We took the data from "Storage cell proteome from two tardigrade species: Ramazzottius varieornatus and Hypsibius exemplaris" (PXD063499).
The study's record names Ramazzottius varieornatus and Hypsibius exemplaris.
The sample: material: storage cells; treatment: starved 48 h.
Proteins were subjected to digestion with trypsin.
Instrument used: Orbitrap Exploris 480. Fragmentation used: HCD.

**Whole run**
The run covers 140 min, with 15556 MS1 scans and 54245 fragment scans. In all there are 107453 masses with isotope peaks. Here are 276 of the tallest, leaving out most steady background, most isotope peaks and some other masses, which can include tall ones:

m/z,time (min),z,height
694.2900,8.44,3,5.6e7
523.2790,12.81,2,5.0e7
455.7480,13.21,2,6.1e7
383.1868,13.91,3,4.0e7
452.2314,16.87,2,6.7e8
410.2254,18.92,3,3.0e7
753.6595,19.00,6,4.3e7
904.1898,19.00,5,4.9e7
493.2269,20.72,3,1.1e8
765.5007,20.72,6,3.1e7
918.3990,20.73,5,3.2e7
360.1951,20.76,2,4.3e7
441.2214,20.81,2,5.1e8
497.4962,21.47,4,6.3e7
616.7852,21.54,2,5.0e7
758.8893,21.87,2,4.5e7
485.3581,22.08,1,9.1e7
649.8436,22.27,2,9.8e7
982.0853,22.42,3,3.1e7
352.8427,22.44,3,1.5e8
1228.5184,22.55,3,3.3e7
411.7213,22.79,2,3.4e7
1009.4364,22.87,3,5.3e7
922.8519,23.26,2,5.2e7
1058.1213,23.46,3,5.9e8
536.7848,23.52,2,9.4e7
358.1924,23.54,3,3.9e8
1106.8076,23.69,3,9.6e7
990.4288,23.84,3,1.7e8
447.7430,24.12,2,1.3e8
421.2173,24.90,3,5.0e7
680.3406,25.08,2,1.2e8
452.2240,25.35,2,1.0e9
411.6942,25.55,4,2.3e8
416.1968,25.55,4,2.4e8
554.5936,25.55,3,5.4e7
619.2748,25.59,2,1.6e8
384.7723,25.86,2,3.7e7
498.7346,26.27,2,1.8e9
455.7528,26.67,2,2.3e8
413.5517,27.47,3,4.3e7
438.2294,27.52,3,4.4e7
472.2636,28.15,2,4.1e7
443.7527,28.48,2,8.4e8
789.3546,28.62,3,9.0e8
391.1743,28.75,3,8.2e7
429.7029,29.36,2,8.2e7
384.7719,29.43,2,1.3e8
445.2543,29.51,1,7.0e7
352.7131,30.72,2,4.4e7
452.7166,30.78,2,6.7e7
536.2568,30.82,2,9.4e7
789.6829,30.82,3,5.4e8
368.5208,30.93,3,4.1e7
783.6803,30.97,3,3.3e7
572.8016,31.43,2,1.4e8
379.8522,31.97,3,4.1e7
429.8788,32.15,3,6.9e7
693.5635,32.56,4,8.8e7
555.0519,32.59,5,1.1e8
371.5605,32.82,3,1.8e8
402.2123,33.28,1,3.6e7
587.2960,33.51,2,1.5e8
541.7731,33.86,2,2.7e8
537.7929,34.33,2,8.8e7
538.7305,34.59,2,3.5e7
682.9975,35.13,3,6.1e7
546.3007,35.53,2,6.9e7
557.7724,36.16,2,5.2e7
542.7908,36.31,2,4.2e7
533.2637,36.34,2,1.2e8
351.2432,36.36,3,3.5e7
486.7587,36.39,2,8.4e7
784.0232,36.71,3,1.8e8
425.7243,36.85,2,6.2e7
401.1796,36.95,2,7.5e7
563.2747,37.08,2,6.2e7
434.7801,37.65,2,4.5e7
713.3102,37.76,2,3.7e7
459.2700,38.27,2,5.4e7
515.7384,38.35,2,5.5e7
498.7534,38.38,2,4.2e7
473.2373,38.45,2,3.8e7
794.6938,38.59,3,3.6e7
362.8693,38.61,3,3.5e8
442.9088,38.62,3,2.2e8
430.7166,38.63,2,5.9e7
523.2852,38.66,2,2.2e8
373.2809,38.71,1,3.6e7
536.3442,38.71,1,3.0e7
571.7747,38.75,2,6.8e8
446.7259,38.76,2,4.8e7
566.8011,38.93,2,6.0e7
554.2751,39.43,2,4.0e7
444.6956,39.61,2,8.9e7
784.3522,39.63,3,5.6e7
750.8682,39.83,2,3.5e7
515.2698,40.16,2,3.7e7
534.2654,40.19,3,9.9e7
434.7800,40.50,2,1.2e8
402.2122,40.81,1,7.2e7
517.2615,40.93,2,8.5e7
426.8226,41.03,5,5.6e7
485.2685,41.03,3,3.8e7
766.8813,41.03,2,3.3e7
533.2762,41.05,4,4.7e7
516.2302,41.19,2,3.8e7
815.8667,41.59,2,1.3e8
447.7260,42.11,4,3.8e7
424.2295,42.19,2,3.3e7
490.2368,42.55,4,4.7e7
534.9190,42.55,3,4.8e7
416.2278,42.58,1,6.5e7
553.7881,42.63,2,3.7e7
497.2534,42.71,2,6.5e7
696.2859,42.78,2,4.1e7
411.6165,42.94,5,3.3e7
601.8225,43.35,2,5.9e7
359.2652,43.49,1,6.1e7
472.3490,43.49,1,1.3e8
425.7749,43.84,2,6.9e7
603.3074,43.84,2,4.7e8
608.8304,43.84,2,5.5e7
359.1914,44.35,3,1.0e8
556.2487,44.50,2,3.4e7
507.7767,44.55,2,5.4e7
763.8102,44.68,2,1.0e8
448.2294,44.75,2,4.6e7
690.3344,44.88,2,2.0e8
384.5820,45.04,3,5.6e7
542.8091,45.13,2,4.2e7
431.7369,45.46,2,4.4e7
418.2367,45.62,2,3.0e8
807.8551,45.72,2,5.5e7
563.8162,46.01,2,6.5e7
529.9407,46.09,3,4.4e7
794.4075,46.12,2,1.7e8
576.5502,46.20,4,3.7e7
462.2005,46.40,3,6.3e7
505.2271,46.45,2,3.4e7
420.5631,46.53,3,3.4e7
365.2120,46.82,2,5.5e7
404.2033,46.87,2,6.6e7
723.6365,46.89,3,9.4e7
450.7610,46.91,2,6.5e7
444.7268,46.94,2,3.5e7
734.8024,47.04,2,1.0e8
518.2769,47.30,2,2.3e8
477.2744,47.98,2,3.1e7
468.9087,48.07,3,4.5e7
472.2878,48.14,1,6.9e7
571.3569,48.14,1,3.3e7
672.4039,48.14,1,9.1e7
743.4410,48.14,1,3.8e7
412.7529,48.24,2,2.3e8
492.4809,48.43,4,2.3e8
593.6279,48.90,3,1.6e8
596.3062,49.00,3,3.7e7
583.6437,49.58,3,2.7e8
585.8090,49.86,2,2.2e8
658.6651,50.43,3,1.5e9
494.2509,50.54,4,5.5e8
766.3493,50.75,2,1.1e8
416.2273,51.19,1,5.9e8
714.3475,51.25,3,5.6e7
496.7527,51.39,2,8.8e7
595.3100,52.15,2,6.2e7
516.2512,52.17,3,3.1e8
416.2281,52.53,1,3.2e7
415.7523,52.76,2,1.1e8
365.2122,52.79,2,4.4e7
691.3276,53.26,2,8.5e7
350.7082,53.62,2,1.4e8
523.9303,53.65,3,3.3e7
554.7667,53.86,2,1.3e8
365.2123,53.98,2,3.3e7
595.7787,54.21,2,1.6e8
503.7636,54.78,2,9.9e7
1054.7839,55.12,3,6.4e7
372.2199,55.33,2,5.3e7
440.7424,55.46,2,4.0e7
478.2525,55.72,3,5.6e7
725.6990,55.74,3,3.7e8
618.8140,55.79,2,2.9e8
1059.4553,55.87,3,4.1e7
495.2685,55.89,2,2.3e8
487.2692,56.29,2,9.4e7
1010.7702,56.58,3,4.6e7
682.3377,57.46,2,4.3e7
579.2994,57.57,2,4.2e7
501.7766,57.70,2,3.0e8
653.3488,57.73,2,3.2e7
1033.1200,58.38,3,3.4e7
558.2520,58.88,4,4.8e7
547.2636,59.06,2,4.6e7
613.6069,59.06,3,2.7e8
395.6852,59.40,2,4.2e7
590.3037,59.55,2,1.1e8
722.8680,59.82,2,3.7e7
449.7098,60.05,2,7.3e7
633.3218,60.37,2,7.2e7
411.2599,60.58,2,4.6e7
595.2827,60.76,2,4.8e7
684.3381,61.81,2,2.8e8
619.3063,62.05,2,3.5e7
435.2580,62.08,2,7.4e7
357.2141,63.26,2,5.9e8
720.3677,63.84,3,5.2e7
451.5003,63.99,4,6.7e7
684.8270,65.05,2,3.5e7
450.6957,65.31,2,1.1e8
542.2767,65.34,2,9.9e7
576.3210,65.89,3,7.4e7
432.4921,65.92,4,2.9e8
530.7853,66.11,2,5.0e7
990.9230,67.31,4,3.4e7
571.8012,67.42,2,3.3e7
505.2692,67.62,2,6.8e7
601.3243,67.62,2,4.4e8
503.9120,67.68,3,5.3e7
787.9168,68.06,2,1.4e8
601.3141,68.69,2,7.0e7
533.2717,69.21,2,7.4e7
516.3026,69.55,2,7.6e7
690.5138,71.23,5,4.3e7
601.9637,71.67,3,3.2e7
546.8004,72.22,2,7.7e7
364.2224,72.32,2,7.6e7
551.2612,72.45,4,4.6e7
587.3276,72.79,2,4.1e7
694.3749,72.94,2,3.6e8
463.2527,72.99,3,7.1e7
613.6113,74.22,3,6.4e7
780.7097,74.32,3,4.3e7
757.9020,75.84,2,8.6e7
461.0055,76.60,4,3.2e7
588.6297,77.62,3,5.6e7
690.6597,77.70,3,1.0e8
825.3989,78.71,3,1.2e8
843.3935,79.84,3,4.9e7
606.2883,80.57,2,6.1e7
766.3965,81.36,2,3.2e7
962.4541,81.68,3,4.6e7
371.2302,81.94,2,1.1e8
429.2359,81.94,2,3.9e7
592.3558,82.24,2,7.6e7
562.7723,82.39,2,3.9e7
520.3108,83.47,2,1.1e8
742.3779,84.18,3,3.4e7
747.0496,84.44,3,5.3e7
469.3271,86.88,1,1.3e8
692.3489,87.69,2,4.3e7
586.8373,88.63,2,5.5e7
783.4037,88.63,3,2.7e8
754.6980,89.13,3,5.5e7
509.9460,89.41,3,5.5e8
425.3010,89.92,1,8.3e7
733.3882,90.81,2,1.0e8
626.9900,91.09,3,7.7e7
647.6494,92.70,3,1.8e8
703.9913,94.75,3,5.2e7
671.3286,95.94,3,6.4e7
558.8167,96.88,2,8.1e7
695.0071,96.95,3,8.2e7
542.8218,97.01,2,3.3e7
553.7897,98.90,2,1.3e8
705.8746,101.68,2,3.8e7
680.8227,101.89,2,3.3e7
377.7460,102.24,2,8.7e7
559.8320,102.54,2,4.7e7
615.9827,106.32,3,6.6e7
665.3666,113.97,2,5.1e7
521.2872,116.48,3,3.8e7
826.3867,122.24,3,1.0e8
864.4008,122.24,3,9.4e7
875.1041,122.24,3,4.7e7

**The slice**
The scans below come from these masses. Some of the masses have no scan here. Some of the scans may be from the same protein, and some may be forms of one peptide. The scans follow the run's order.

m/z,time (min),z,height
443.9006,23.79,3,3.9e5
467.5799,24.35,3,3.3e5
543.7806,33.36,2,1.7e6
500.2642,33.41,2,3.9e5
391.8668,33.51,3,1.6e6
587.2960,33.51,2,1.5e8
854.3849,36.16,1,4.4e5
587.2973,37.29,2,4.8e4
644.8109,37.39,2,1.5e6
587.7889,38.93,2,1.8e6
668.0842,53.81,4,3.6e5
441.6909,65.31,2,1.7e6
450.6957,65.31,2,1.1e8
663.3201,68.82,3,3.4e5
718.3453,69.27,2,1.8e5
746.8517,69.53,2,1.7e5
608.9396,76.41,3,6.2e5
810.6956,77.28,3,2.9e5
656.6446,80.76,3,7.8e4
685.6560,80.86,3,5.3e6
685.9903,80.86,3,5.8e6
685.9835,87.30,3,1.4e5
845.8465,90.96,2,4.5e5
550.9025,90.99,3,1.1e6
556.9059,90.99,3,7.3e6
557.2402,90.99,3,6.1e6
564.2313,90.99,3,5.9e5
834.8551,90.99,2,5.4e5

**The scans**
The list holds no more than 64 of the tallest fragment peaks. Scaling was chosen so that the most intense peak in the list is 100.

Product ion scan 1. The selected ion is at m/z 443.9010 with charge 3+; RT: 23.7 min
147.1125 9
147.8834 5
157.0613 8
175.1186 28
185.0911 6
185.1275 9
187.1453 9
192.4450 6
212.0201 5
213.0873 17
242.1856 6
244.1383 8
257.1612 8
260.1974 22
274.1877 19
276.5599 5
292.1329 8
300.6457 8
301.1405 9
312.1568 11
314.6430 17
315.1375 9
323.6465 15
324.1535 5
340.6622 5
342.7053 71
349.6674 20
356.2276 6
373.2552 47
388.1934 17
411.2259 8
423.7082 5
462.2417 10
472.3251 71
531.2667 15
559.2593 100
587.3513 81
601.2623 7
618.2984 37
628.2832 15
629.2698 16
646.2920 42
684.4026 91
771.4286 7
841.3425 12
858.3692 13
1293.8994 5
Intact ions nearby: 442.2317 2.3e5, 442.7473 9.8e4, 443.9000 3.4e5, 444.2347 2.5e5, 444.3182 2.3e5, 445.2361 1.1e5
Peak assignments:
175.1186 → y1
185.0911 → int SP
213.0873 → int PD
244.1383 → b2
257.1612 → y2-NH3
274.1877 → y2
312.1568 → int PDV
314.6430 → b7-H2O++
315.1375 → b7-NH3++
323.6465 → b7++
342.7053 → y6++
356.2276 → y3-NH3
373.2552 → y3
388.1934 → b4
411.2259 → int PDVV
472.3251 → y4
531.2667 → a6
559.2593 → b6
587.3513 → y5
618.2984 → a7
628.2832 → b7-H2O
629.2698 → b7-NH3
646.2920 → b7
684.4026 → y6
771.4286 → y7
841.3425 → b9-NH3
858.3692 → b9
Call: RSSGGNSPDVVVR, confident
Source protein: Metalloendopeptidase (RvY_04440-1, A0A1D1UYF1)

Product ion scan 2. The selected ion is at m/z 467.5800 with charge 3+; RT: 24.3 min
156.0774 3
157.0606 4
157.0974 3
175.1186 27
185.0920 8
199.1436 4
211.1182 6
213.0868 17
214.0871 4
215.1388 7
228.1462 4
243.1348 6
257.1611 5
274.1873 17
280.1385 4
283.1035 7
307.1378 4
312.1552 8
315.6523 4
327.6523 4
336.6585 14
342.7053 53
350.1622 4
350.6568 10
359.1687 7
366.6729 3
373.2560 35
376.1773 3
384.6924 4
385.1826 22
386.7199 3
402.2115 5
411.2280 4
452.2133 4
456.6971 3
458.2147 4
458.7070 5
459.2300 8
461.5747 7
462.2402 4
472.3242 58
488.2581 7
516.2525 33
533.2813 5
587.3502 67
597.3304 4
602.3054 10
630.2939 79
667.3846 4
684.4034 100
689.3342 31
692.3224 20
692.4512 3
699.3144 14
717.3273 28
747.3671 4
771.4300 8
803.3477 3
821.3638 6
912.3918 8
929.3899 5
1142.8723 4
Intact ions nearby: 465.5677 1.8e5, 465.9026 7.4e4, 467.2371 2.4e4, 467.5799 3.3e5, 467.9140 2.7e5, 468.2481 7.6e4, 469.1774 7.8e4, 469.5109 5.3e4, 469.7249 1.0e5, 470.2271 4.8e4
Relative to scan 1, the neutral mass is about 71.04 Da heavier. Recurring here: that scan's y1, y2, y3, y4, y5, y6, y6++ and y7. Shifted by that mass, divided by the ion's charge: scan 1's b4 to 459.2300 (b5 here), b6 to 630.2939 (b7 here), b7 to 717.3273 (b8 here), b7++ to 359.1687 (b8++ here).
Peak assignments:
157.0974 → int SP-CO
175.1186 → y1
185.0920 → int SP
199.1436 → int VV
211.1182 → b2-NH3
213.0868 → int PD
228.1462 → b2
257.1611 → y2-NH3
274.1873 → y2
307.1378 → b7-NH3++
312.1552 → int PDV
315.6523 → b7++
342.7053 → y6++
350.1622 → b8-H2O++
350.6568 → b8-NH3++
359.1687 → b8++
373.2560 → y3
385.1826 → b4-NH3
402.2115 → b4
456.6971 → b10-NH3++
459.2300 → b5
461.5747 → prec-H2O+++
472.3242 → y4
488.2581 → a6
516.2525 → b6
587.3502 → y5
630.2939 → b7
667.3846 → y6-NH3
684.4034 → y6
689.3342 → a8
699.3144 → b8-H2O
717.3273 → b8
771.4300 → y7
912.3918 → b10-NH3
Call: ARSSGGNSPDVVVR, confident
Source protein: Metalloendopeptidase (RvY_04440-1, A0A1D1UYF1)

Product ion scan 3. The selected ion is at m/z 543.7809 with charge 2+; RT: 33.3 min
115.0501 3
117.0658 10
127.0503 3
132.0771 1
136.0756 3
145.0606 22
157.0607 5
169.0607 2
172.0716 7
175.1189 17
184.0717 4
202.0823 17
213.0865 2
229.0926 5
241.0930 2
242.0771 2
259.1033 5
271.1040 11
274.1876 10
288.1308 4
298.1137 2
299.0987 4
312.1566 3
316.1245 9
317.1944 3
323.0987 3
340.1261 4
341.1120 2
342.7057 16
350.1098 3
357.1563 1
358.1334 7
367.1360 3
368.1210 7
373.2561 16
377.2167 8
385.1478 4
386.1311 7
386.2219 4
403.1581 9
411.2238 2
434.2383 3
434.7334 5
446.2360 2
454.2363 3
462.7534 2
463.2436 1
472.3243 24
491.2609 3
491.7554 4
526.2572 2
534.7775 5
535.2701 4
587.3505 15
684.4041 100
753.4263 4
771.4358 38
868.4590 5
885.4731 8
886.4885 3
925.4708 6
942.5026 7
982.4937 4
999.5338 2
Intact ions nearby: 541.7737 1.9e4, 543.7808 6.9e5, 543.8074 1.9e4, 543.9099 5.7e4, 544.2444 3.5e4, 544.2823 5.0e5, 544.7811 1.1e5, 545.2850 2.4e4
Against scan 1, this peptide measures about 243.13 Da lighter. Shared peaks include scan 1's y1, y2, y3, y4, y5, y6, y6++ and y7. Moved by the same mass: scan 1's b4 to 145.0606 (b2 here), b6 to 316.1245 (b4 here), b7 to 403.1581 (b5 here).
Peak assignments:
115.0501 → int GG
117.0658 → a2
127.0503 → b2-H2O
145.0606 → b2
172.0716 → int GN
175.1189 → y1
184.0717 → b3-H2O
202.0823 → b3
213.0865 → int PD
229.0926 → int GGN
241.0930 → int GNS-H2O
259.1033 → int GNS
274.1876 → y2
288.1308 → a4
298.1137 → b4-H2O
299.0987 → b4-NH3
312.1566 → int PDV
316.1245 → b4
342.7057 → y6++
373.2561 → y3
377.2167 → y7-H2O++
385.1478 → b5-H2O
386.1311 → b5-NH3
386.2219 → y7++
403.1581 → b5
411.2238 → int PDVV
434.2383 → y8-H2O++
434.7334 → y8-NH3++
462.7534 → y9-H2O++
463.2436 → y9-NH3++
472.3243 → y4
491.2609 → y10-H2O++
491.7554 → y10-NH3++
534.7775 → prec-H2O++
535.2701 → prec-NH3++
587.3505 → y5
684.4041 → y6
753.4263 → y7-H2O
771.4358 → y7
868.4590 → y8-NH3
885.4731 → y8
925.4708 → y9-NH3
942.5026 → y9
982.4937 → y10-NH3
Call: SGGNSPDVVVR, confident
Source protein: Metalloendopeptidase (RvY_04440-1, A0A1D1UYF1)

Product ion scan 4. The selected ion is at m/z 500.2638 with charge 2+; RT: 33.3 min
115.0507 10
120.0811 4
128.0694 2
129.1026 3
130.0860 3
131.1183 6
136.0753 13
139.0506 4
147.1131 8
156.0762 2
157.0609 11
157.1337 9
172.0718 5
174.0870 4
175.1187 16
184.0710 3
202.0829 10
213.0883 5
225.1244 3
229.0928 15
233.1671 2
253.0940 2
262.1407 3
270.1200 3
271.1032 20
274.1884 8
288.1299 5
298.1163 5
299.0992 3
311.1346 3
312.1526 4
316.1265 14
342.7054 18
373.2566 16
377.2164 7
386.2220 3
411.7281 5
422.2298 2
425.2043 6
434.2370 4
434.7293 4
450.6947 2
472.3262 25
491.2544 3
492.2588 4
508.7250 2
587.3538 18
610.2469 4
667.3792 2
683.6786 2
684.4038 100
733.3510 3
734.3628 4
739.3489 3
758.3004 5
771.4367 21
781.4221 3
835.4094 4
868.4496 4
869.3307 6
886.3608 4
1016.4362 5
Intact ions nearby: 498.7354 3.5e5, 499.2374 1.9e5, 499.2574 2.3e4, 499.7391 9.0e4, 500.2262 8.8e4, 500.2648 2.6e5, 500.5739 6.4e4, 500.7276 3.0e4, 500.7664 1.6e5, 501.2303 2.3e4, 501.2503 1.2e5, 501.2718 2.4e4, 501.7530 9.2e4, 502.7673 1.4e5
Against scan 3, the neutral mass is about 87.03 Da lighter. Recurring here: that scan's y2, y3, y4, y5, y6, y6++, y7 and y7++. Shifted by that mass: that scan's b3 to 115.0507 (b2 here), b4 to 229.0928 (b3 here), b5 to 316.1265 (b4 here).
Peak assignments:
115.0507 → b2
172.0718 → int GN
174.0870 → int NS-CO
175.1187 → y1
184.0710 → int NS-H2O
202.0829 → int NS
213.0883 → int PD
229.0928 → b3
274.1884 → y2
288.1299 → a4
298.1163 → b4-H2O
299.0992 → b4-NH3
316.1265 → b4
342.7054 → y6++
373.2566 → y3
377.2164 → y7-H2O++
386.2220 → y7++
434.2370 → y8-H2O++
434.7293 → y8-NH3++
472.3262 → y4
491.2544 → prec-H2O++
587.3538 → y5
610.2469 → b7-NH3
667.3792 → y6-NH3
684.4038 → y6
771.4367 → y7
868.4496 → y8-NH3
Call: GGNSPDVVVR, confident
Source protein: Metalloendopeptidase (RvY_04440-1, A0A1D1UYF1)

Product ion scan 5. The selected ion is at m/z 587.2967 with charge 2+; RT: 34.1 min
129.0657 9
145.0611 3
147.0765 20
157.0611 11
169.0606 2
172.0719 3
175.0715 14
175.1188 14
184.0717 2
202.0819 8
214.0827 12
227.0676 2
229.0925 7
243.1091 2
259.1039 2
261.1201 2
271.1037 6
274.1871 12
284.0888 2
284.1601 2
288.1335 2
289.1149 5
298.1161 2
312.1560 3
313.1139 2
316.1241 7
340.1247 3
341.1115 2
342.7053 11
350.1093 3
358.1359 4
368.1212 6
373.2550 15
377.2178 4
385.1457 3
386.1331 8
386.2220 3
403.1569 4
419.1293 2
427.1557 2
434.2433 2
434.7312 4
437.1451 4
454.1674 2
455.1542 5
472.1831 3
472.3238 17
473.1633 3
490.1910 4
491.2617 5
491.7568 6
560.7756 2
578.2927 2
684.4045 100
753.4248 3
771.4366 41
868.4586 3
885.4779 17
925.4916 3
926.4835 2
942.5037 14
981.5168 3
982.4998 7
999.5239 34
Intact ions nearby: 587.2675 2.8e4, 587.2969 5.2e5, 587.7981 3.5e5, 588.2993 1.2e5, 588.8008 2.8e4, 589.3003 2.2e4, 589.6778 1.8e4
Compared with scan 3, the neutral mass is about 87.03 Da heavier. The peaks in common include scan 3's y3, y4, y6, y6++, y7, y7++, y8 and y9. Shifted by that mass: scan 3's b3 to 289.1149 (b4 here), b4 to 403.1569 (b5 here), b5 to 490.1910 (b6 here).
Peak assignments:
145.0611 → int SG
147.0765 → a2
157.0611 → b2-H2O
172.0719 → int GN
175.0715 → b2
175.1188 → y1
184.0717 → int NS-H2O
202.0819 → int NS
214.0827 → b3-H2O
229.0925 → int GGN
259.1039 → int GNS
261.1201 → a4
271.1037 → b4-H2O
274.1871 → y2
289.1149 → b4
312.1560 → int PDV
316.1241 → int SGGN
342.7053 → y6++
373.2550 → y3
377.2178 → y7-H2O++
385.1457 → b5-H2O
386.1331 → b5-NH3
386.2220 → y7++
403.1569 → b5
434.2433 → y8-H2O++
434.7312 → y8-NH3++
472.1831 → b6-H2O
472.3238 → y4
473.1633 → b6-NH3
490.1910 → b6
491.2617 → y10-H2O++
491.7568 → y10-NH3++
578.2927 → prec-H2O++
684.4045 → y6
753.4248 → y7-H2O
771.4366 → y7
868.4586 → y8-NH3
885.4779 → y8
942.5037 → y9
981.5168 → y10-H2O
982.4998 → y10-NH3
999.5239 → y10
Call: SSGGNSPDVVVR, confident
Source protein: Metalloendopeptidase (RvY_04440-1, A0A1D1UYF1)

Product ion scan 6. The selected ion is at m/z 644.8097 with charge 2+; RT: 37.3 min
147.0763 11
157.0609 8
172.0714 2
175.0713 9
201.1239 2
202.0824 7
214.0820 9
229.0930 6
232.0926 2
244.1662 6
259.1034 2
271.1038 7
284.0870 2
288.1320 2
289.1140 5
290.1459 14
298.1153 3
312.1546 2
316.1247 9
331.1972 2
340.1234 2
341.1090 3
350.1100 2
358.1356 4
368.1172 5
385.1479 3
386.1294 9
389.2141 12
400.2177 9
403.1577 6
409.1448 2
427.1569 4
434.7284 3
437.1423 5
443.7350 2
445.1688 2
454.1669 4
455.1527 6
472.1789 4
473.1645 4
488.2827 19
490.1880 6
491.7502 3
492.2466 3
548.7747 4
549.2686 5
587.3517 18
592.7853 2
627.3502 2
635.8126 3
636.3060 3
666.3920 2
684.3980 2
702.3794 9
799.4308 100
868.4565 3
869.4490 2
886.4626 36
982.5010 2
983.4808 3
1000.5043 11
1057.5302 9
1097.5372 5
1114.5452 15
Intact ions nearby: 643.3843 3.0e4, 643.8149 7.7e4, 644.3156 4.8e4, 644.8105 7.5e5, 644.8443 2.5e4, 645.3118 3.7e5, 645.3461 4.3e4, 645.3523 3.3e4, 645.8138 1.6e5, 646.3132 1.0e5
Against scan 5, this peptide measures about 115.03 Da heavier. Recurring here: that scan's b2, b4, b5 and b6. Shifted by that mass: scan 5's y1 to 290.1459 (y2 here), y2 to 389.2141 (y3 here), y3 to 488.2827 (y4 here), y4 to 587.3517 (y5 here), y6 to 799.4308 (y7 here).
Peak assignments:
147.0763 → a2
157.0609 → b2-H2O
172.0714 → int GN
175.0713 → b2
202.0824 → int NS
214.0820 → b3-H2O
229.0930 → int GGN
232.0926 → b3
259.1034 → int GNS
271.1038 → b4-H2O
289.1140 → b4
290.1459 → y2
312.1546 → int PDV
316.1247 → int SGGN
385.1479 → b5-H2O
386.1294 → b5-NH3
389.2141 → y3
400.2177 → y7++
403.1577 → b5
434.7284 → y8-H2O++
443.7350 → y8++
472.1789 → b6-H2O
473.1645 → b6-NH3
488.2827 → y4
490.1880 → b6
491.7502 → y9-H2O++
492.2466 → y9-NH3++
548.7747 → y11-H2O++
549.2686 → y11-NH3++
587.3517 → y5
592.7853 → y12-NH3++
666.3920 → int PDVVVR
702.3794 → y6
799.4308 → y7
868.4565 → y8-H2O
886.4626 → y8
982.5010 → y9-H2O
983.4808 → y9-NH3
1000.5043 → y9
1057.5302 → y10
1114.5452 → y11
Call: SSGGNSPDVVVRD, confident
Source protein: Metalloendopeptidase (RvY_04440-1, A0A1D1UYF1)

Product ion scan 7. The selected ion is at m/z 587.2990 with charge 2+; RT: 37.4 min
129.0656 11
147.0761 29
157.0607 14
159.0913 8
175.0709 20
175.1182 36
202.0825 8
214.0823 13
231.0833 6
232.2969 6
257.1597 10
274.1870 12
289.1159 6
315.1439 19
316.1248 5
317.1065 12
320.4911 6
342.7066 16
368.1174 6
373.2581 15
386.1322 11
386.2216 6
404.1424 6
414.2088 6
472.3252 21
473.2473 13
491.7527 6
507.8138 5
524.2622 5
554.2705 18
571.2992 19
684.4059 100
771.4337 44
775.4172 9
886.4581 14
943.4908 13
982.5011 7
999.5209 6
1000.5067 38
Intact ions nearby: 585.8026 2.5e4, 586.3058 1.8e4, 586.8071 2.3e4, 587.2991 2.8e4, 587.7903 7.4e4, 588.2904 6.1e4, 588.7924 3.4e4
Same precursor as scan 5, but 3 min later. Recurring here: scan 5's y2, y3, y4, y6, y6++, y7, y7++ and y10.
Peak assignments:
147.0761 → a2
157.0607 → b2-H2O
175.0709 → b2
175.1182 → y1
202.0825 → int NS
214.0823 → b3-H2O
257.1597 → y2-NH3
274.1870 → y2
289.1159 → b4
316.1248 → int SGGN
342.7066 → y6++
373.2581 → y3
386.1322 → b5-NH3
386.2216 → y7++
472.3252 → y4
491.7527 → y10-NH3++
684.4059 → y6
771.4337 → y7
982.5011 → y10-NH3
999.5209 → y10
Call: SSGGNSPDVVVR, confident
Source protein: Metalloendopeptidase (RvY_04440-1, A0A1D1UYF1)

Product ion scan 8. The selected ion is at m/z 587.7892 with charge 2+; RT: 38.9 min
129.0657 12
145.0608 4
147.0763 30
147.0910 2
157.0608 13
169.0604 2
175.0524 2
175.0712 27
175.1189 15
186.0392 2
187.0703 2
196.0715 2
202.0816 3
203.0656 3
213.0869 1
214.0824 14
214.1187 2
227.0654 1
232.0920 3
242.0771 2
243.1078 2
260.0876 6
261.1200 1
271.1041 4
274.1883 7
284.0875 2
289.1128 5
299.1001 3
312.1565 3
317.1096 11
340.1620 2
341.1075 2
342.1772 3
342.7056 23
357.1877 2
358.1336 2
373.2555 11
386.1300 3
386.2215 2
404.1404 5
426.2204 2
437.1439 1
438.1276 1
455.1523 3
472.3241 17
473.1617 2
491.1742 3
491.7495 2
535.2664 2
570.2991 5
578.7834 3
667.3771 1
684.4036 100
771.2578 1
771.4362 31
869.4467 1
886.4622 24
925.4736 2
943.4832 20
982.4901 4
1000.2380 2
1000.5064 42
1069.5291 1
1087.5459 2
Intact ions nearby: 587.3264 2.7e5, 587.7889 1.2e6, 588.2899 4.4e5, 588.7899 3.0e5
Relative to scan 7, this peptide measures about 0.98 Da heavier. The peaks in common include scan 7's y1, y2, y3, y4, y6, y6++, y7 and y7++. Shifted by that mass: that scan's y10 to 1000.5064.
Peak assignments:
145.0608 → int SG
147.0763 → a2
157.0608 → b2-H2O
175.0712 → b2
175.1189 → y1
202.0816 → int SGG
203.0656 → int N(deam)S
213.0869 → int PD
214.0824 → b3-H2O
232.0920 → b3
242.0771 → int GN(deam)S-H2O
260.0876 → int GN(deam)S
261.1200 → a4
271.1041 → b4-H2O
274.1883 → y2
289.1128 → b4
312.1565 → int PDV
317.1096 → int SGGN(deam)
342.7056 → y6++
373.2555 → y3
386.1300 → b5-H2O
386.2215 → y7++
404.1404 → b5
472.3241 → y4
473.1617 → b6-H2O
491.1742 → b6
491.7495 → y10-H2O++
535.2664 → y11-H2O++
578.7834 → prec-H2O++
667.3771 → y6-NH3
684.4036 → y6
771.4362 → y7
886.4622 → y8
925.4736 → y9-H2O
943.4832 → y9
982.4901 → y10-H2O
1000.5064 → y10
1069.5291 → y11-H2O
1087.5459 → y11
Call: SSGGN(deam)SPDVVVR, confident
Source protein: Metalloendopeptidase (RvY_04440-1, A0A1D1UYF1)

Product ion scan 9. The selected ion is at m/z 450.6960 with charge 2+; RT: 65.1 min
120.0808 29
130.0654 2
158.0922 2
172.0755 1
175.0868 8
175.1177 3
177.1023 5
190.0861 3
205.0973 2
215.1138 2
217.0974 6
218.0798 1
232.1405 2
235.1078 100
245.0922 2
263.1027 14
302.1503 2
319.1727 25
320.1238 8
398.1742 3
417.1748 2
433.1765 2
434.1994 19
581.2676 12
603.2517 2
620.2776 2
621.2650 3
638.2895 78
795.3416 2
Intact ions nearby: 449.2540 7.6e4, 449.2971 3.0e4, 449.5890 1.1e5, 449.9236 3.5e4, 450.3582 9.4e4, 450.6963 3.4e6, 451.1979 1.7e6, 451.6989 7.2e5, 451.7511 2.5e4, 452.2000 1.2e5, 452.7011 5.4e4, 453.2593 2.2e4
Peak assignments:
120.0808 → imm F
158.0922 → y1-NH3
175.1177 → y1
177.1023 → int FG-CO
205.0973 → int FG
215.1138 → y2-NH3
232.1405 → y2
235.1078 → a2
245.0922 → b2-H2O
263.1027 → b2
319.1727 → y3
320.1238 → b3
417.1748 → y4-NH3
434.1994 → y4
581.2676 → y5
620.2776 → y6-H2O
621.2650 → y6-NH3
638.2895 → y6
Call: DFGFDSGR, confident
Source protein: Metalloendopeptidase (RvY_04440-1, A0A1D1UYF1)

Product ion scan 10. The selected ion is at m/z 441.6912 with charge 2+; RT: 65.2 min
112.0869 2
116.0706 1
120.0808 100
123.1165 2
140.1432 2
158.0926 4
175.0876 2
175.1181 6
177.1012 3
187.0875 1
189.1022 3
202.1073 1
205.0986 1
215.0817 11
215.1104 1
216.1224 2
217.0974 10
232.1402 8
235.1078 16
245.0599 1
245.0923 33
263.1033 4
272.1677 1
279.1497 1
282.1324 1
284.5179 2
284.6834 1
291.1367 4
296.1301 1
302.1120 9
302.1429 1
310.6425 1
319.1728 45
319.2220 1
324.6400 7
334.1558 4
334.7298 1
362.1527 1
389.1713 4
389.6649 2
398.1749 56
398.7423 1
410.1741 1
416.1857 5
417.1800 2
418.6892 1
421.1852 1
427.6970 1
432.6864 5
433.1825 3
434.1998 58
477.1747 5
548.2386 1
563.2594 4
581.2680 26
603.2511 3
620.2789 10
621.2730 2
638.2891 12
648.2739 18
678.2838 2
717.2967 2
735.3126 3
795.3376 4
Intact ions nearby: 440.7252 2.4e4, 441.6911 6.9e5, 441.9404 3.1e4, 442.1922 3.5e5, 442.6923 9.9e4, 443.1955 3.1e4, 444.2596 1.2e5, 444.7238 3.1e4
Against scan 9, this peptide measures about 18.01 Da lighter. Recurring here: scan 9's y1, y2, y3, y4, y5 and y6. Shifted by that mass: scan 9's b2 to 245.0923, b3 to 302.1120.
Peak assignments:
112.0869 → imm R-NH3
120.0808 → imm F
158.0926 → y1-NH3
175.1181 → y1
177.1012 → int FG-CO
205.0986 → int FG
217.0974 → a2
232.1402 → y2
235.1078 → int FD-CO
245.0923 → b2
263.1033 → int FD
282.1324 → y5-H2O++
291.1367 → y5++
302.1120 → b3
302.1429 → y3-NH3
310.6425 → y6-H2O++
319.1728 → y3
416.1857 → y4-H2O
432.6864 → prec-H2O++
434.1998 → y4
563.2594 → y5-H2O
581.2680 → y5
620.2789 → y6-H2O
638.2891 → y6
Call: D(-h2o)FGFDSGR, probable
Source protein: Metalloendopeptidase (RvY_04440-1, A0A1D1UYF1)

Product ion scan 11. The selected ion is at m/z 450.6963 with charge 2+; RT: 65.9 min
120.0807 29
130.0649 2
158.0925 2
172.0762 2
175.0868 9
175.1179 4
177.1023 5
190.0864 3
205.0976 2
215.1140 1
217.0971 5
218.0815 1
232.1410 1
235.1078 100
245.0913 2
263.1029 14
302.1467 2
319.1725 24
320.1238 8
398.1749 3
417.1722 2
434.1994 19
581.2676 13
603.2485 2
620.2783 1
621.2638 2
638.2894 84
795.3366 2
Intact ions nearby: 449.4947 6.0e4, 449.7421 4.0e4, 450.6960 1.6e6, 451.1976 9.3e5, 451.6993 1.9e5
The same precursor as scan 9. Shared peaks include scan 9's b2, b3, y1, y2, y3, y4, y5 and y6.
Peak assignments:
120.0807 → imm F
158.0925 → y1-NH3
175.1179 → y1
177.1023 → int FG-CO
205.0976 → int FG
215.1140 → y2-NH3
232.1410 → y2
235.1078 → a2
245.0913 → b2-H2O
263.1029 → b2
302.1467 → y3-NH3
319.1725 → y3
320.1238 → b3
417.1722 → y4-NH3
434.1994 → y4
581.2676 → y5
620.2783 → y6-H2O
621.2638 → y6-NH3
638.2894 → y6
Call: DFGFDSGR, confident
Source protein: Metalloendopeptidase (RvY_04440-1, A0A1D1UYF1)

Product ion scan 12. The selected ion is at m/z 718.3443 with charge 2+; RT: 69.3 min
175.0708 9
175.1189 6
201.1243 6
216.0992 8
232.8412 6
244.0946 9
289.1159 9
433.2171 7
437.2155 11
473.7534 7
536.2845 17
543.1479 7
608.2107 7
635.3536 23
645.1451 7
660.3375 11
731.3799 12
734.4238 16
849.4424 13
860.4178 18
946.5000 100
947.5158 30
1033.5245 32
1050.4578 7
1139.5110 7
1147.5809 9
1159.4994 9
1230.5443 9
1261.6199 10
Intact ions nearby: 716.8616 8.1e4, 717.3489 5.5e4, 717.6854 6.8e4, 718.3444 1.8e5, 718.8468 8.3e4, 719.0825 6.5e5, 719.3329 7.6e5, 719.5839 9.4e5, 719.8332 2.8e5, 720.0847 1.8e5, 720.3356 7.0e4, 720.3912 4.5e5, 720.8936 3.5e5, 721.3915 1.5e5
Against scan 6, this peptide measures about 147.07 Da heavier. Recurring here: that scan's b2 and b4. Moved by the same mass: scan 6's y2 to 437.2155 (y3 here), y3 to 536.2845 (y4 here), y4 to 635.3536 (y5 here), y5 to 734.4238 (y6 here), y6 to 849.4424 (y7 here).
Peak assignments:
175.0708 → b2
289.1159 → b4
437.2155 → y3
473.7534 → y8++
536.2845 → y4
635.3536 → y5
734.4238 → y6
849.4424 → y7
946.5000 → y8
1033.5245 → y9
1147.5809 → y10
1261.6199 → y12
Call: SSGGNSPDVVVRDF, confident
Source protein: Metalloendopeptidase (RvY_04440-1, A0A1D1UYF1)

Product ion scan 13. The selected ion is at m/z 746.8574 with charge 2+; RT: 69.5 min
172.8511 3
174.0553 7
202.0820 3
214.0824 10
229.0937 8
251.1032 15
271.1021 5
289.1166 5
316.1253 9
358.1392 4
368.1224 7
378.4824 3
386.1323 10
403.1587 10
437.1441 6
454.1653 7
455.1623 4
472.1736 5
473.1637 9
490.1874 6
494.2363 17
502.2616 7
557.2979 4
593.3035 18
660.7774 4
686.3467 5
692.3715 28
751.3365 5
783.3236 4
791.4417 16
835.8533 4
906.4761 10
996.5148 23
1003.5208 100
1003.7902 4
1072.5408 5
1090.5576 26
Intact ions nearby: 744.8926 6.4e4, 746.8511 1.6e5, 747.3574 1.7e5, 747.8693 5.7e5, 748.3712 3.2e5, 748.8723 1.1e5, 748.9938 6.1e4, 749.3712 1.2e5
Compared with scan 12, this peptide measures about 57.03 Da heavier. Recurring here: scan 12's b4. Shifted by that mass: scan 12's y3 to 494.2363 (y4 here), y4 to 593.3035 (y5 here), y5 to 692.3715 (y6 here), y6 to 791.4417 (y7 here), y7 to 906.4761 (y8 here).
Peak assignments:
202.0820 → int NS
214.0824 → b3-H2O
229.0937 → int GGN
271.1021 → b4-H2O
289.1166 → b4
316.1253 → int SGGN
386.1323 → b5-NH3
403.1587 → b5
472.1736 → b6-H2O
473.1637 → b6-NH3
490.1874 → b6
494.2363 → y4
502.2616 → y9++
593.3035 → y5
692.3715 → y6
783.3236 → b9-H2O
791.4417 → y7
906.4761 → y8
1003.5208 → y9
1072.5408 → y10-H2O
1090.5576 → y10
Call: SSGGNSPDVVVRDFG, confident
Source protein: Metalloendopeptidase (RvY_04440-1, A0A1D1UYF1)

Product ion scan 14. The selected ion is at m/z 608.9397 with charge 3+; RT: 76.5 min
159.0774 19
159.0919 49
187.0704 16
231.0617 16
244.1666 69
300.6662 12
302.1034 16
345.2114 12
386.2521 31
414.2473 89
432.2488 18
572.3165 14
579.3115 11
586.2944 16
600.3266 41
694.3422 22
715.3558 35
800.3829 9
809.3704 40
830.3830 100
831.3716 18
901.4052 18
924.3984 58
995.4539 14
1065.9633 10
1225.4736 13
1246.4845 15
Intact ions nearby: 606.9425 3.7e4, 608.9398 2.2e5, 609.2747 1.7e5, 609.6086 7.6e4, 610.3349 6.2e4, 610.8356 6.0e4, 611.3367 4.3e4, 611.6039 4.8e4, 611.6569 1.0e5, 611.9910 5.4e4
Peak assignments:
159.0774 → int DA-CO
159.0919 → imm W
187.0704 → int DA
231.0617 → int DD
244.1666 → y2
300.6662 → b5++
345.2114 → y3
386.2521 → a4
414.2473 → b4
432.2488 → y4
579.3115 → y5
600.3266 → b5
694.3422 → y6
715.3558 → b6
809.3704 → y7
830.3830 → b7
901.4052 → b8
924.3984 → y8
1225.4736 → y11
1246.4845 → b11
Call: RGSIWDDADDDFSTPK, confident
Source protein: Metalloendopeptidase (RvY_04440-1, A0A1D1UYF1)

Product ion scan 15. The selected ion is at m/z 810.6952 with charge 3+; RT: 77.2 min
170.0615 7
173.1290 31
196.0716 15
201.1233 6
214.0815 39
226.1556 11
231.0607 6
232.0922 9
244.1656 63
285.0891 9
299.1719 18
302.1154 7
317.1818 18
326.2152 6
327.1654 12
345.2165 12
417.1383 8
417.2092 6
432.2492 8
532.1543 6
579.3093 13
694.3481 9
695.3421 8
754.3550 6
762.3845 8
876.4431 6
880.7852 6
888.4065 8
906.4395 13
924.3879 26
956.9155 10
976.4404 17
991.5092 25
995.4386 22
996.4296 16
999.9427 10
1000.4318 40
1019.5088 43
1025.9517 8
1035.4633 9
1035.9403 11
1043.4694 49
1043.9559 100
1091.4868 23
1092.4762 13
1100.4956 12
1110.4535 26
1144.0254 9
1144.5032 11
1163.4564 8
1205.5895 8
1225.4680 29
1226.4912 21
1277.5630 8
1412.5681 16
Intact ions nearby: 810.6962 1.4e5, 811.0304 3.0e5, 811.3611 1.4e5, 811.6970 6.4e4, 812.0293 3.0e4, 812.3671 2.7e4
Compared with scan 14, the neutral mass is about 605.27 Da heavier. Shared peaks include scan 14's y2, y3, y4, y5, y6, y8 and y11. Moved by the same mass: that scan's b4 to 1019.5088 (b11 here), b5 to 1205.5895 (b12 here).
Peak assignments:
173.1290 → int SI-CO
201.1233 → int SI
214.0815 → b3-H2O
226.1556 → y2-H2O
231.0607 → int DD
232.0922 → b3
244.1656 → y2
302.1154 → int WD
327.1654 → b4-H2O
345.2165 → y3
417.1383 → int WDD
432.2492 → y4
579.3093 → y5
694.3481 → y6
762.3845 → b8
888.4065 → b10-H2O
906.4395 → b10
924.3879 → y8
995.4386 → y9
999.9427 → y18++
1019.5088 → b11
1043.4694 → y19++
1091.4868 → y20-NH3++
1110.4535 → y10
1205.5895 → b12
1225.4680 → y11
Call: GSSISSSRGSIWDDADDDFSTPK, confident
Source protein: Metalloendopeptidase (RvY_04440-1, A0A1D1UYF1)

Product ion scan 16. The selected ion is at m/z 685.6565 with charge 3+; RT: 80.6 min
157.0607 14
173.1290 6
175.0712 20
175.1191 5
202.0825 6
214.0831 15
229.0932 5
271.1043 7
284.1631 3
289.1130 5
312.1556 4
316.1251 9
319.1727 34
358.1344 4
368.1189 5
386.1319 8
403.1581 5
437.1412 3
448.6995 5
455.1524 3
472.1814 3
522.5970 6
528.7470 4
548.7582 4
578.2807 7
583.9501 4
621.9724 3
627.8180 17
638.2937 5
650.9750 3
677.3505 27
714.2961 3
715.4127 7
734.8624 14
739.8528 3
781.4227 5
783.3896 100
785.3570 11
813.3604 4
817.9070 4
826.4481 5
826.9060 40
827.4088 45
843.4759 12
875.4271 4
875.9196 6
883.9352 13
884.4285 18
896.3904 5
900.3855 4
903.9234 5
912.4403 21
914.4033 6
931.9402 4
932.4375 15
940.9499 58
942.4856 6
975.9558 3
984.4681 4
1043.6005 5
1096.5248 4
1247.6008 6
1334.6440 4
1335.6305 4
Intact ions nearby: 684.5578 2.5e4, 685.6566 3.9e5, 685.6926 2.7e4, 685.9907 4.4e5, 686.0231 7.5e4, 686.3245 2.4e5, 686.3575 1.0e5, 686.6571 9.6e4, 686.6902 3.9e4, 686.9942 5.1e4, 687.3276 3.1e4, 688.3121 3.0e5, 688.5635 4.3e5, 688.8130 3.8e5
Relative to scan 13, this peptide measures about 562.25 Da heavier. The peaks in common include scan 13's b4 and b5. Moved by the same mass, divided by the ion's charge: scan 13's y9++ to 783.3896 (y14++ here).
Peak assignments:
157.0607 → b2-H2O
175.0712 → b2
175.1191 → y1
202.0825 → int NS
214.0831 → b3-H2O
229.0932 → int GGN
271.1043 → b4-H2O
289.1130 → b4
312.1556 → int PDV
316.1251 → int SGGN
319.1727 → y3
386.1319 → b5-NH3
403.1581 → b5
472.1814 → b6-H2O
528.7470 → y9++
627.8180 → y11++
638.2937 → y6
677.3505 → y12++
734.8624 → y13++
783.3896 → y14++
785.3570 → y7
817.9070 → y15-H2O++
826.9060 → y15++
827.4088 → y15++ 13C
883.9352 → y16++
900.3855 → y8
903.9234 → y17-NH3++
912.4403 → y17++
931.9402 → y18-H2O++
932.4375 → y18-NH3++
940.9499 → y18++
975.9558 → y19-NH3++
984.4681 → y19++
Call: SSGGNSPDVVVRDFGFDSGR, confident
Source protein: Metalloendopeptidase (RvY_04440-1, A0A1D1UYF1)

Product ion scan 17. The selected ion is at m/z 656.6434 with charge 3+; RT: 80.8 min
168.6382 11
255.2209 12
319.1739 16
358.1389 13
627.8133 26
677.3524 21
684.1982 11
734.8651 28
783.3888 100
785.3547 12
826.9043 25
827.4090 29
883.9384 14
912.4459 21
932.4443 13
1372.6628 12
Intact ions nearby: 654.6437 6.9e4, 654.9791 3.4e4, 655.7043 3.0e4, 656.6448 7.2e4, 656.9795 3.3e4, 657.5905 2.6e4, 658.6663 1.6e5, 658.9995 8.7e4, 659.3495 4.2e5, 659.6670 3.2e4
Against scan 16, the neutral mass is about 87.04 Da lighter. Recurring here: scan 16's y3, y7, y11++, y12++, y13++, y14++, y15++ and y16++.
Peak assignments:
319.1739 → y3
627.8133 → y11++
677.3524 → y12++
734.8651 → y13++
783.3888 → y14++
785.3547 → y7
826.9043 → y15++
827.4090 → y15++ 13C
883.9384 → y16++
912.4459 → b10
932.4443 → y18-NH3++
Call: SGGNSPDVVVRDFGFDSGR, confident
Source protein: Metalloendopeptidase (RvY_04440-1, A0A1D1UYF1)

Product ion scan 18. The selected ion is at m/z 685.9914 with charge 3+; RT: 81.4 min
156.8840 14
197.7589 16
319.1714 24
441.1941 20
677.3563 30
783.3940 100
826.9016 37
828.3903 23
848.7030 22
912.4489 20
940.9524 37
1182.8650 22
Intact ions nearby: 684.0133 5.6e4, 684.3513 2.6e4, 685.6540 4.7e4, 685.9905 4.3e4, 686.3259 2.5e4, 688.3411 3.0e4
Peak assignments:
319.1714 → y3
677.3563 → y12++
783.3940 → y14++
826.9016 → y15++
912.4489 → y17++
940.9524 → y18++
Call: SSGGNSPDVVVRDFGFDSGR via the M+1 peak, probable
Source protein: Metalloendopeptidase (RvY_04440-1, A0A1D1UYF1)

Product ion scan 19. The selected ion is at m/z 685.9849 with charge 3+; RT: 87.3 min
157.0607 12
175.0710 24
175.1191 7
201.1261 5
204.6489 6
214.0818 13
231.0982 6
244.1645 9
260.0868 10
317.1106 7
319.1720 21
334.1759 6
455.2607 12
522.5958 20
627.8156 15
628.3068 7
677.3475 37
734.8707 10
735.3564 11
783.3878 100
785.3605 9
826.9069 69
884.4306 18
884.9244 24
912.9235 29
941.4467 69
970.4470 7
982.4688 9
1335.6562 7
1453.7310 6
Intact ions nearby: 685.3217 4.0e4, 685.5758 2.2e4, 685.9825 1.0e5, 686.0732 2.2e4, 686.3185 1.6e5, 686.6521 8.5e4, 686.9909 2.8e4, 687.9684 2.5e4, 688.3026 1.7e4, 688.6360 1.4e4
Relative to scan 16, the neutral mass is about 0.99 Da heavier. Recurring here: that scan's y1, y3, y7, y11++, y12++, y13++, y14++ and y15++. Shifted by that mass, divided by the ion's charge: scan 16's y16++ to 884.4306, y18++ to 941.4467.
Peak assignments:
157.0607 → b2-H2O
175.0710 → b2
175.1191 → y1
214.0818 → b3-H2O
260.0868 → int GN(deam)S
317.1106 → int SGGN(deam)
319.1720 → y3
627.8156 → y11++
677.3475 → y12++
734.8707 → y13++
783.3878 → y14++
785.3605 → y7
826.9069 → y15++
884.4306 → y16++
884.9244 → y16++ 13C
912.9235 → b18++
941.4467 → y18++
1335.6562 → y12-H2O
Call: SSGGN(deam)SPDVVVRDFGFDSGR, confident
Source protein: Metalloendopeptidase (RvY_04440-1, A0A1D1UYF1)

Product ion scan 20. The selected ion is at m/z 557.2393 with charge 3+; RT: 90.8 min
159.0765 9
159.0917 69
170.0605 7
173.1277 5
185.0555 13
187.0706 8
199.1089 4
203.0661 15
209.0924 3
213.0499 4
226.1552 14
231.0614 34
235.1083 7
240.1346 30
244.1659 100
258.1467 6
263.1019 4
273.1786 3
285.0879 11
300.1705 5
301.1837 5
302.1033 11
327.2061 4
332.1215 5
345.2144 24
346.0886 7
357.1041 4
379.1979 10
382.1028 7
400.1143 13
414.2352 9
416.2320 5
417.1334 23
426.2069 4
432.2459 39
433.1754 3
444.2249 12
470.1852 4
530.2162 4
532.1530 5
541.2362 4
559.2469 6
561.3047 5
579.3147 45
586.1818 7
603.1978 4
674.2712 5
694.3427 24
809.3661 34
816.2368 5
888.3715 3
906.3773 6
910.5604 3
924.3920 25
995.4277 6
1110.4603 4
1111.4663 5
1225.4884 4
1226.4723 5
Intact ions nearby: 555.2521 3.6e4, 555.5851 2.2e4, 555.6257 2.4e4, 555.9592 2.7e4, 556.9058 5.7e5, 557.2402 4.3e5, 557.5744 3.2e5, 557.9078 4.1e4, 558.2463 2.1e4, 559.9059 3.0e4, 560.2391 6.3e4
Peak assignments:
159.0765 → int DA-CO
159.0917 → imm W
187.0706 → int DA
199.1089 → int TP
203.0661 → int DD-CO
226.1552 → y2-H2O
231.0614 → int DD
235.1083 → int FS
240.1346 → b3-H2O
244.1659 → y2
258.1467 → b3
263.1019 → int DF
300.1705 → int IW
327.2061 → y3-H2O
345.2144 → y3
346.0886 → int DDD
414.2352 → y4-H2O
416.2320 → a4
432.2459 → y4
444.2249 → b4
541.2362 → b5-H2O
559.2469 → b5
561.3047 → y5-H2O
579.3147 → y5
694.3427 → y6
809.3661 → y7
906.3773 → y8-H2O
924.3920 → y8
995.4277 → y9
1110.4603 → y10
1111.4663 → y10 13C
1225.4884 → y11
Call: GSIWDDADDDFSTPK via the M+1 peak, confident
Source protein: Metalloendopeptidase (RvY_04440-1, A0A1D1UYF1)

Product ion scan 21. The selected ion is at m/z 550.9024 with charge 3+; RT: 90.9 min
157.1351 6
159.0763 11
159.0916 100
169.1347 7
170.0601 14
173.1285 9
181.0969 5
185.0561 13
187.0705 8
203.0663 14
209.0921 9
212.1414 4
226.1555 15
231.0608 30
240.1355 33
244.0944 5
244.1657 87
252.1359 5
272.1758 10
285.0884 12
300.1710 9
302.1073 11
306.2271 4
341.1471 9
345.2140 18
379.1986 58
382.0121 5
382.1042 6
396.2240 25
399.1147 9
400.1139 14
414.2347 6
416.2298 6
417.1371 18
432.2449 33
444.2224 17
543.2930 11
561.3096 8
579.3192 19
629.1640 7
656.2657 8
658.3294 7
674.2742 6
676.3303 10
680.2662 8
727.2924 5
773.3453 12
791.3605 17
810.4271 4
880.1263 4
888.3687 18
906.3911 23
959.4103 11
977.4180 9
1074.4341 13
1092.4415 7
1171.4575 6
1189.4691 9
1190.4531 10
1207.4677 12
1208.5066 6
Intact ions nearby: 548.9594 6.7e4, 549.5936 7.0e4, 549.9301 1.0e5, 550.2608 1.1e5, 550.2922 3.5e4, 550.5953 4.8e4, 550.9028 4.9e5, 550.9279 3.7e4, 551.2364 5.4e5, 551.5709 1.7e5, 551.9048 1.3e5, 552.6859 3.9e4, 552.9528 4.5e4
Relative to scan 14, the neutral mass is about 174.11 Da lighter. Recurring here: that scan's y2, y3, y4 and y5.
Peak assignments:
159.0763 → int DA-CO
159.0916 → imm W
187.0705 → int DA
203.0663 → int DD-CO
226.1555 → y2-H2O
231.0608 → int DD
240.1355 → b3-H2O
244.1657 → y2
272.1758 → int IW-CO
300.1710 → int IW
345.2140 → y3
399.1147 → int ADDD(-h2o)
414.2347 → y4-H2O
416.2298 → a4
417.1371 → int WDD
432.2449 → y4
444.2224 → b4
561.3096 → y5-H2O
579.3192 → y5
656.2657 → b6-H2O
658.3294 → y6-H2O
674.2742 → b6
676.3303 → y6
727.2924 → b7-H2O
773.3453 → y7-H2O
791.3605 → y7
888.3687 → y8-H2O
906.3911 → y8
959.4103 → y9-H2O
977.4180 → y9
1074.4341 → y10-H2O
1092.4415 → y10
1189.4691 → y11-H2O
1190.4531 → y11-NH3
1207.4677 → y11
Call: GSIWDDADDD(-h2o)FSTPK, possible; else GSIWDDADDDFS(-h2o)TPK, unlikely; else GSIWDDADD(-h2o)DFSTPK, unlikely
The fragments leave the site open.
Source protein: Metalloendopeptidase (RvY_04440-1, A0A1D1UYF1)

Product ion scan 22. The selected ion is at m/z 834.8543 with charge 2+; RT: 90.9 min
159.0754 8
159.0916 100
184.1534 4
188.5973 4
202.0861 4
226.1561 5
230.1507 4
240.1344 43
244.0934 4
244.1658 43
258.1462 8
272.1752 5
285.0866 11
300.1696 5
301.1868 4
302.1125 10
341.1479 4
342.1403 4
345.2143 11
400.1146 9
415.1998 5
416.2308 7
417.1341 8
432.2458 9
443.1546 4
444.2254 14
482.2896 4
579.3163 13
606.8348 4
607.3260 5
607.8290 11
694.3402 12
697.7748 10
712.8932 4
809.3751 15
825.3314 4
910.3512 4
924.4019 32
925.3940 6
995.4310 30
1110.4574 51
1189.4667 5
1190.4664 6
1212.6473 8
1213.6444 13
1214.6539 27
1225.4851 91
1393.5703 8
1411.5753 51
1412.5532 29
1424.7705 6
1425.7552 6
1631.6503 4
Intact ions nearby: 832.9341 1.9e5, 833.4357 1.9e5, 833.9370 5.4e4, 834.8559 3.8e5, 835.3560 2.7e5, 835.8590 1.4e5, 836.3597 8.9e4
Compared with scan 14, the neutral mass is about 156.10 Da lighter. The peaks in common include that scan's y2, y3, y4, y5, y6, y7, y8 and y11. Moved by the same mass: scan 14's b4 to 258.1462 (b3 here), b5 to 444.2254 (b4 here).
Peak assignments:
159.0916 → imm W
226.1561 → y2-H2O
230.1507 → a3
240.1344 → b3-H2O
244.1658 → y2
258.1462 → b3
272.1752 → int IW-CO
300.1696 → int IW
302.1125 → int WD
345.2143 → y3
415.1998 → int IWD
416.2308 → a4
432.2458 → y4
444.2254 → b4
579.3163 → y5
694.3402 → y6
697.7748 → y12-NH3++
809.3751 → y7
924.4019 → y8
995.4310 → y9
1110.4574 → y10
1225.4851 → y11
1393.5703 → y12-H2O
1411.5753 → y12
Call: GSIWDDADDDFSTPK, confident
Source protein: Metalloendopeptidase (RvY_04440-1, A0A1D1UYF1)

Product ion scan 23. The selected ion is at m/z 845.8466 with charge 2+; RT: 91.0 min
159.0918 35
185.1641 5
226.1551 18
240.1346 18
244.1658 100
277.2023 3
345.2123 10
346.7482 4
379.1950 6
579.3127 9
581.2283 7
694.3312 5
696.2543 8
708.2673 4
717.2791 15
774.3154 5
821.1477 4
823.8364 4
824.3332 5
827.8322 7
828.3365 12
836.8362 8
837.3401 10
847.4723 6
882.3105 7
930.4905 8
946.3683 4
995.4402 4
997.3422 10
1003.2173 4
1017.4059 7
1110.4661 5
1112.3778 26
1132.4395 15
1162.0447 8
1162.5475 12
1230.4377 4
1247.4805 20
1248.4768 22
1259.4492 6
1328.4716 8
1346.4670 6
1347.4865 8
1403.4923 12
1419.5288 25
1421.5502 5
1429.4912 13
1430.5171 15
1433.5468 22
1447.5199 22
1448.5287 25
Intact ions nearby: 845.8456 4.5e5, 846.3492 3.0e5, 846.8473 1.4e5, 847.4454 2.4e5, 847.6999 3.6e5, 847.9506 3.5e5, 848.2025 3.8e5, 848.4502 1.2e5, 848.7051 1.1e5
Against scan 22, this peptide measures about 21.98 Da heavier. The peaks in common include that scan's y2, y3, y5, y6, y9 and y10. Moved by the same mass: scan 22's y11 to 1247.4805, y12 to 1433.5468.
Peak assignments:
159.0918 → imm W
226.1551 → y2-H2O
240.1346 → b3-H2O
244.1658 → y2
345.2123 → y3
579.3127 → y5
581.2283 → b5
694.3312 → y6
696.2543 → b6
708.2673 → y12-H2O++
717.2791 → y12++
836.8362 → prec-H2O++
837.3401 → prec-NH3++
882.3105 → b8
995.4402 → y9
997.3422 → b9
1110.4661 → y10
1112.3778 → b10
1230.4377 → y11-NH3
1247.4805 → y11
1248.4768 → y11 13C
1259.4492 → b11
1328.4716 → b12-H2O
1346.4670 → b12
1419.5288 → a13
1429.4912 → b13-H2O
1433.5468 → y12
1447.5199 → b13
1448.5287 → b13 13C
Call: GSIWDDADDDFSTPK plus a sodium ion in place of a proton (+21.982 Da), site not determined, probable
Source protein: Metalloendopeptidase (RvY_04440-1, A0A1D1UYF1)

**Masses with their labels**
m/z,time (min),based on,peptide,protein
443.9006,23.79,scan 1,RSSGGNSPDVVVR,Metalloendopeptidase (A0A1D1UYF1)
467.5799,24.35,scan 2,ARSSGGNSPDVVVR,Metalloendopeptidase (A0A1D1UYF1)
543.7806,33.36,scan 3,SGGNSPDVVVR,Metalloendopeptidase (A0A1D1UYF1)
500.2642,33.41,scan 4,GGNSPDVVVR,Metalloendopeptidase (A0A1D1UYF1)
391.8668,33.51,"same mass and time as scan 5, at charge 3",SSGGNSPDVVVR,Metalloendopeptidase (A0A1D1UYF1)
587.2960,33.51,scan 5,SSGGNSPDVVVR,Metalloendopeptidase (A0A1D1UYF1)
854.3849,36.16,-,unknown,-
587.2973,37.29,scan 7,SSGGNSPDVVVR,Metalloendopeptidase (A0A1D1UYF1)
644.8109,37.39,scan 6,SSGGNSPDVVVRD,Metalloendopeptidase (A0A1D1UYF1)
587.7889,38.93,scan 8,SSGGN(deam)SPDVVVR,Metalloendopeptidase (A0A1D1UYF1)
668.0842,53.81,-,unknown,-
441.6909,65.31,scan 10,D(-h2o)FGFDSGR,Metalloendopeptidase (A0A1D1UYF1)
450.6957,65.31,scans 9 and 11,DFGFDSGR,Metalloendopeptidase (A0A1D1UYF1)
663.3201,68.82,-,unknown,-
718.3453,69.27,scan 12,SSGGNSPDVVVRDF,Metalloendopeptidase (A0A1D1UYF1)
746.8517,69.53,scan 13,SSGGNSPDVVVRDFG,Metalloendopeptidase (A0A1D1UYF1)
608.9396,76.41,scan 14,RGSIWDDADDDFSTPK,Metalloendopeptidase (A0A1D1UYF1)
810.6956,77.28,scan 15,GSSISSSRGSIWDDADDDFSTPK,Metalloendopeptidase (A0A1D1UYF1)
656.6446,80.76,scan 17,SGGNSPDVVVRDFGFDSGR,Metalloendopeptidase (A0A1D1UYF1)
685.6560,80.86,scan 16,SSGGNSPDVVVRDFGFDSGR,Metalloendopeptidase (A0A1D1UYF1)
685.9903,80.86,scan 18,SSGGNSPDVVVRDFGFDSGR via the M+1 peak,Metalloendopeptidase (A0A1D1UYF1)
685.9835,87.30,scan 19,SSGGN(deam)SPDVVVRDFGFDSGR,Metalloendopeptidase (A0A1D1UYF1)
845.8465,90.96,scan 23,GSIWDDADDDFSTPK with a sodium ion in place of a proton (+21.982 Da); the site is not settled,Metalloendopeptidase (A0A1D1UYF1)
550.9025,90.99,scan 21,GSIWDDADDD(-h2o)FSTPK (site uncertain),Metalloendopeptidase (A0A1D1UYF1)
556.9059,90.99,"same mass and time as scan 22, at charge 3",GSIWDDADDDFSTPK,Metalloendopeptidase (A0A1D1UYF1)
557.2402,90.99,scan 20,GSIWDDADDDFSTPK via the M+1 peak,Metalloendopeptidase (A0A1D1UYF1)
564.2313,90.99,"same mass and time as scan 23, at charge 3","GSIWDDADDDFSTPK, carrying a sodium ion in place of a proton (+21.982 Da) at an undetermined site",Metalloendopeptidase (A0A1D1UYF1)
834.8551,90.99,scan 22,GSIWDDADDDFSTPK,Metalloendopeptidase (A0A1D1UYF1)

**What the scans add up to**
- Scans 1, 2, 3, 4, 5, 6, 7, 8, 9, 10, 11, 12, 13, 14, 15, 16, 17, 18, 19, 20, 21, 22 and 23: 14 peptides of Metalloendopeptidase (RvY_04440-1, A0A1D1UYF1). These scans cover residues 19-40 and 47-69 of its 285 residues.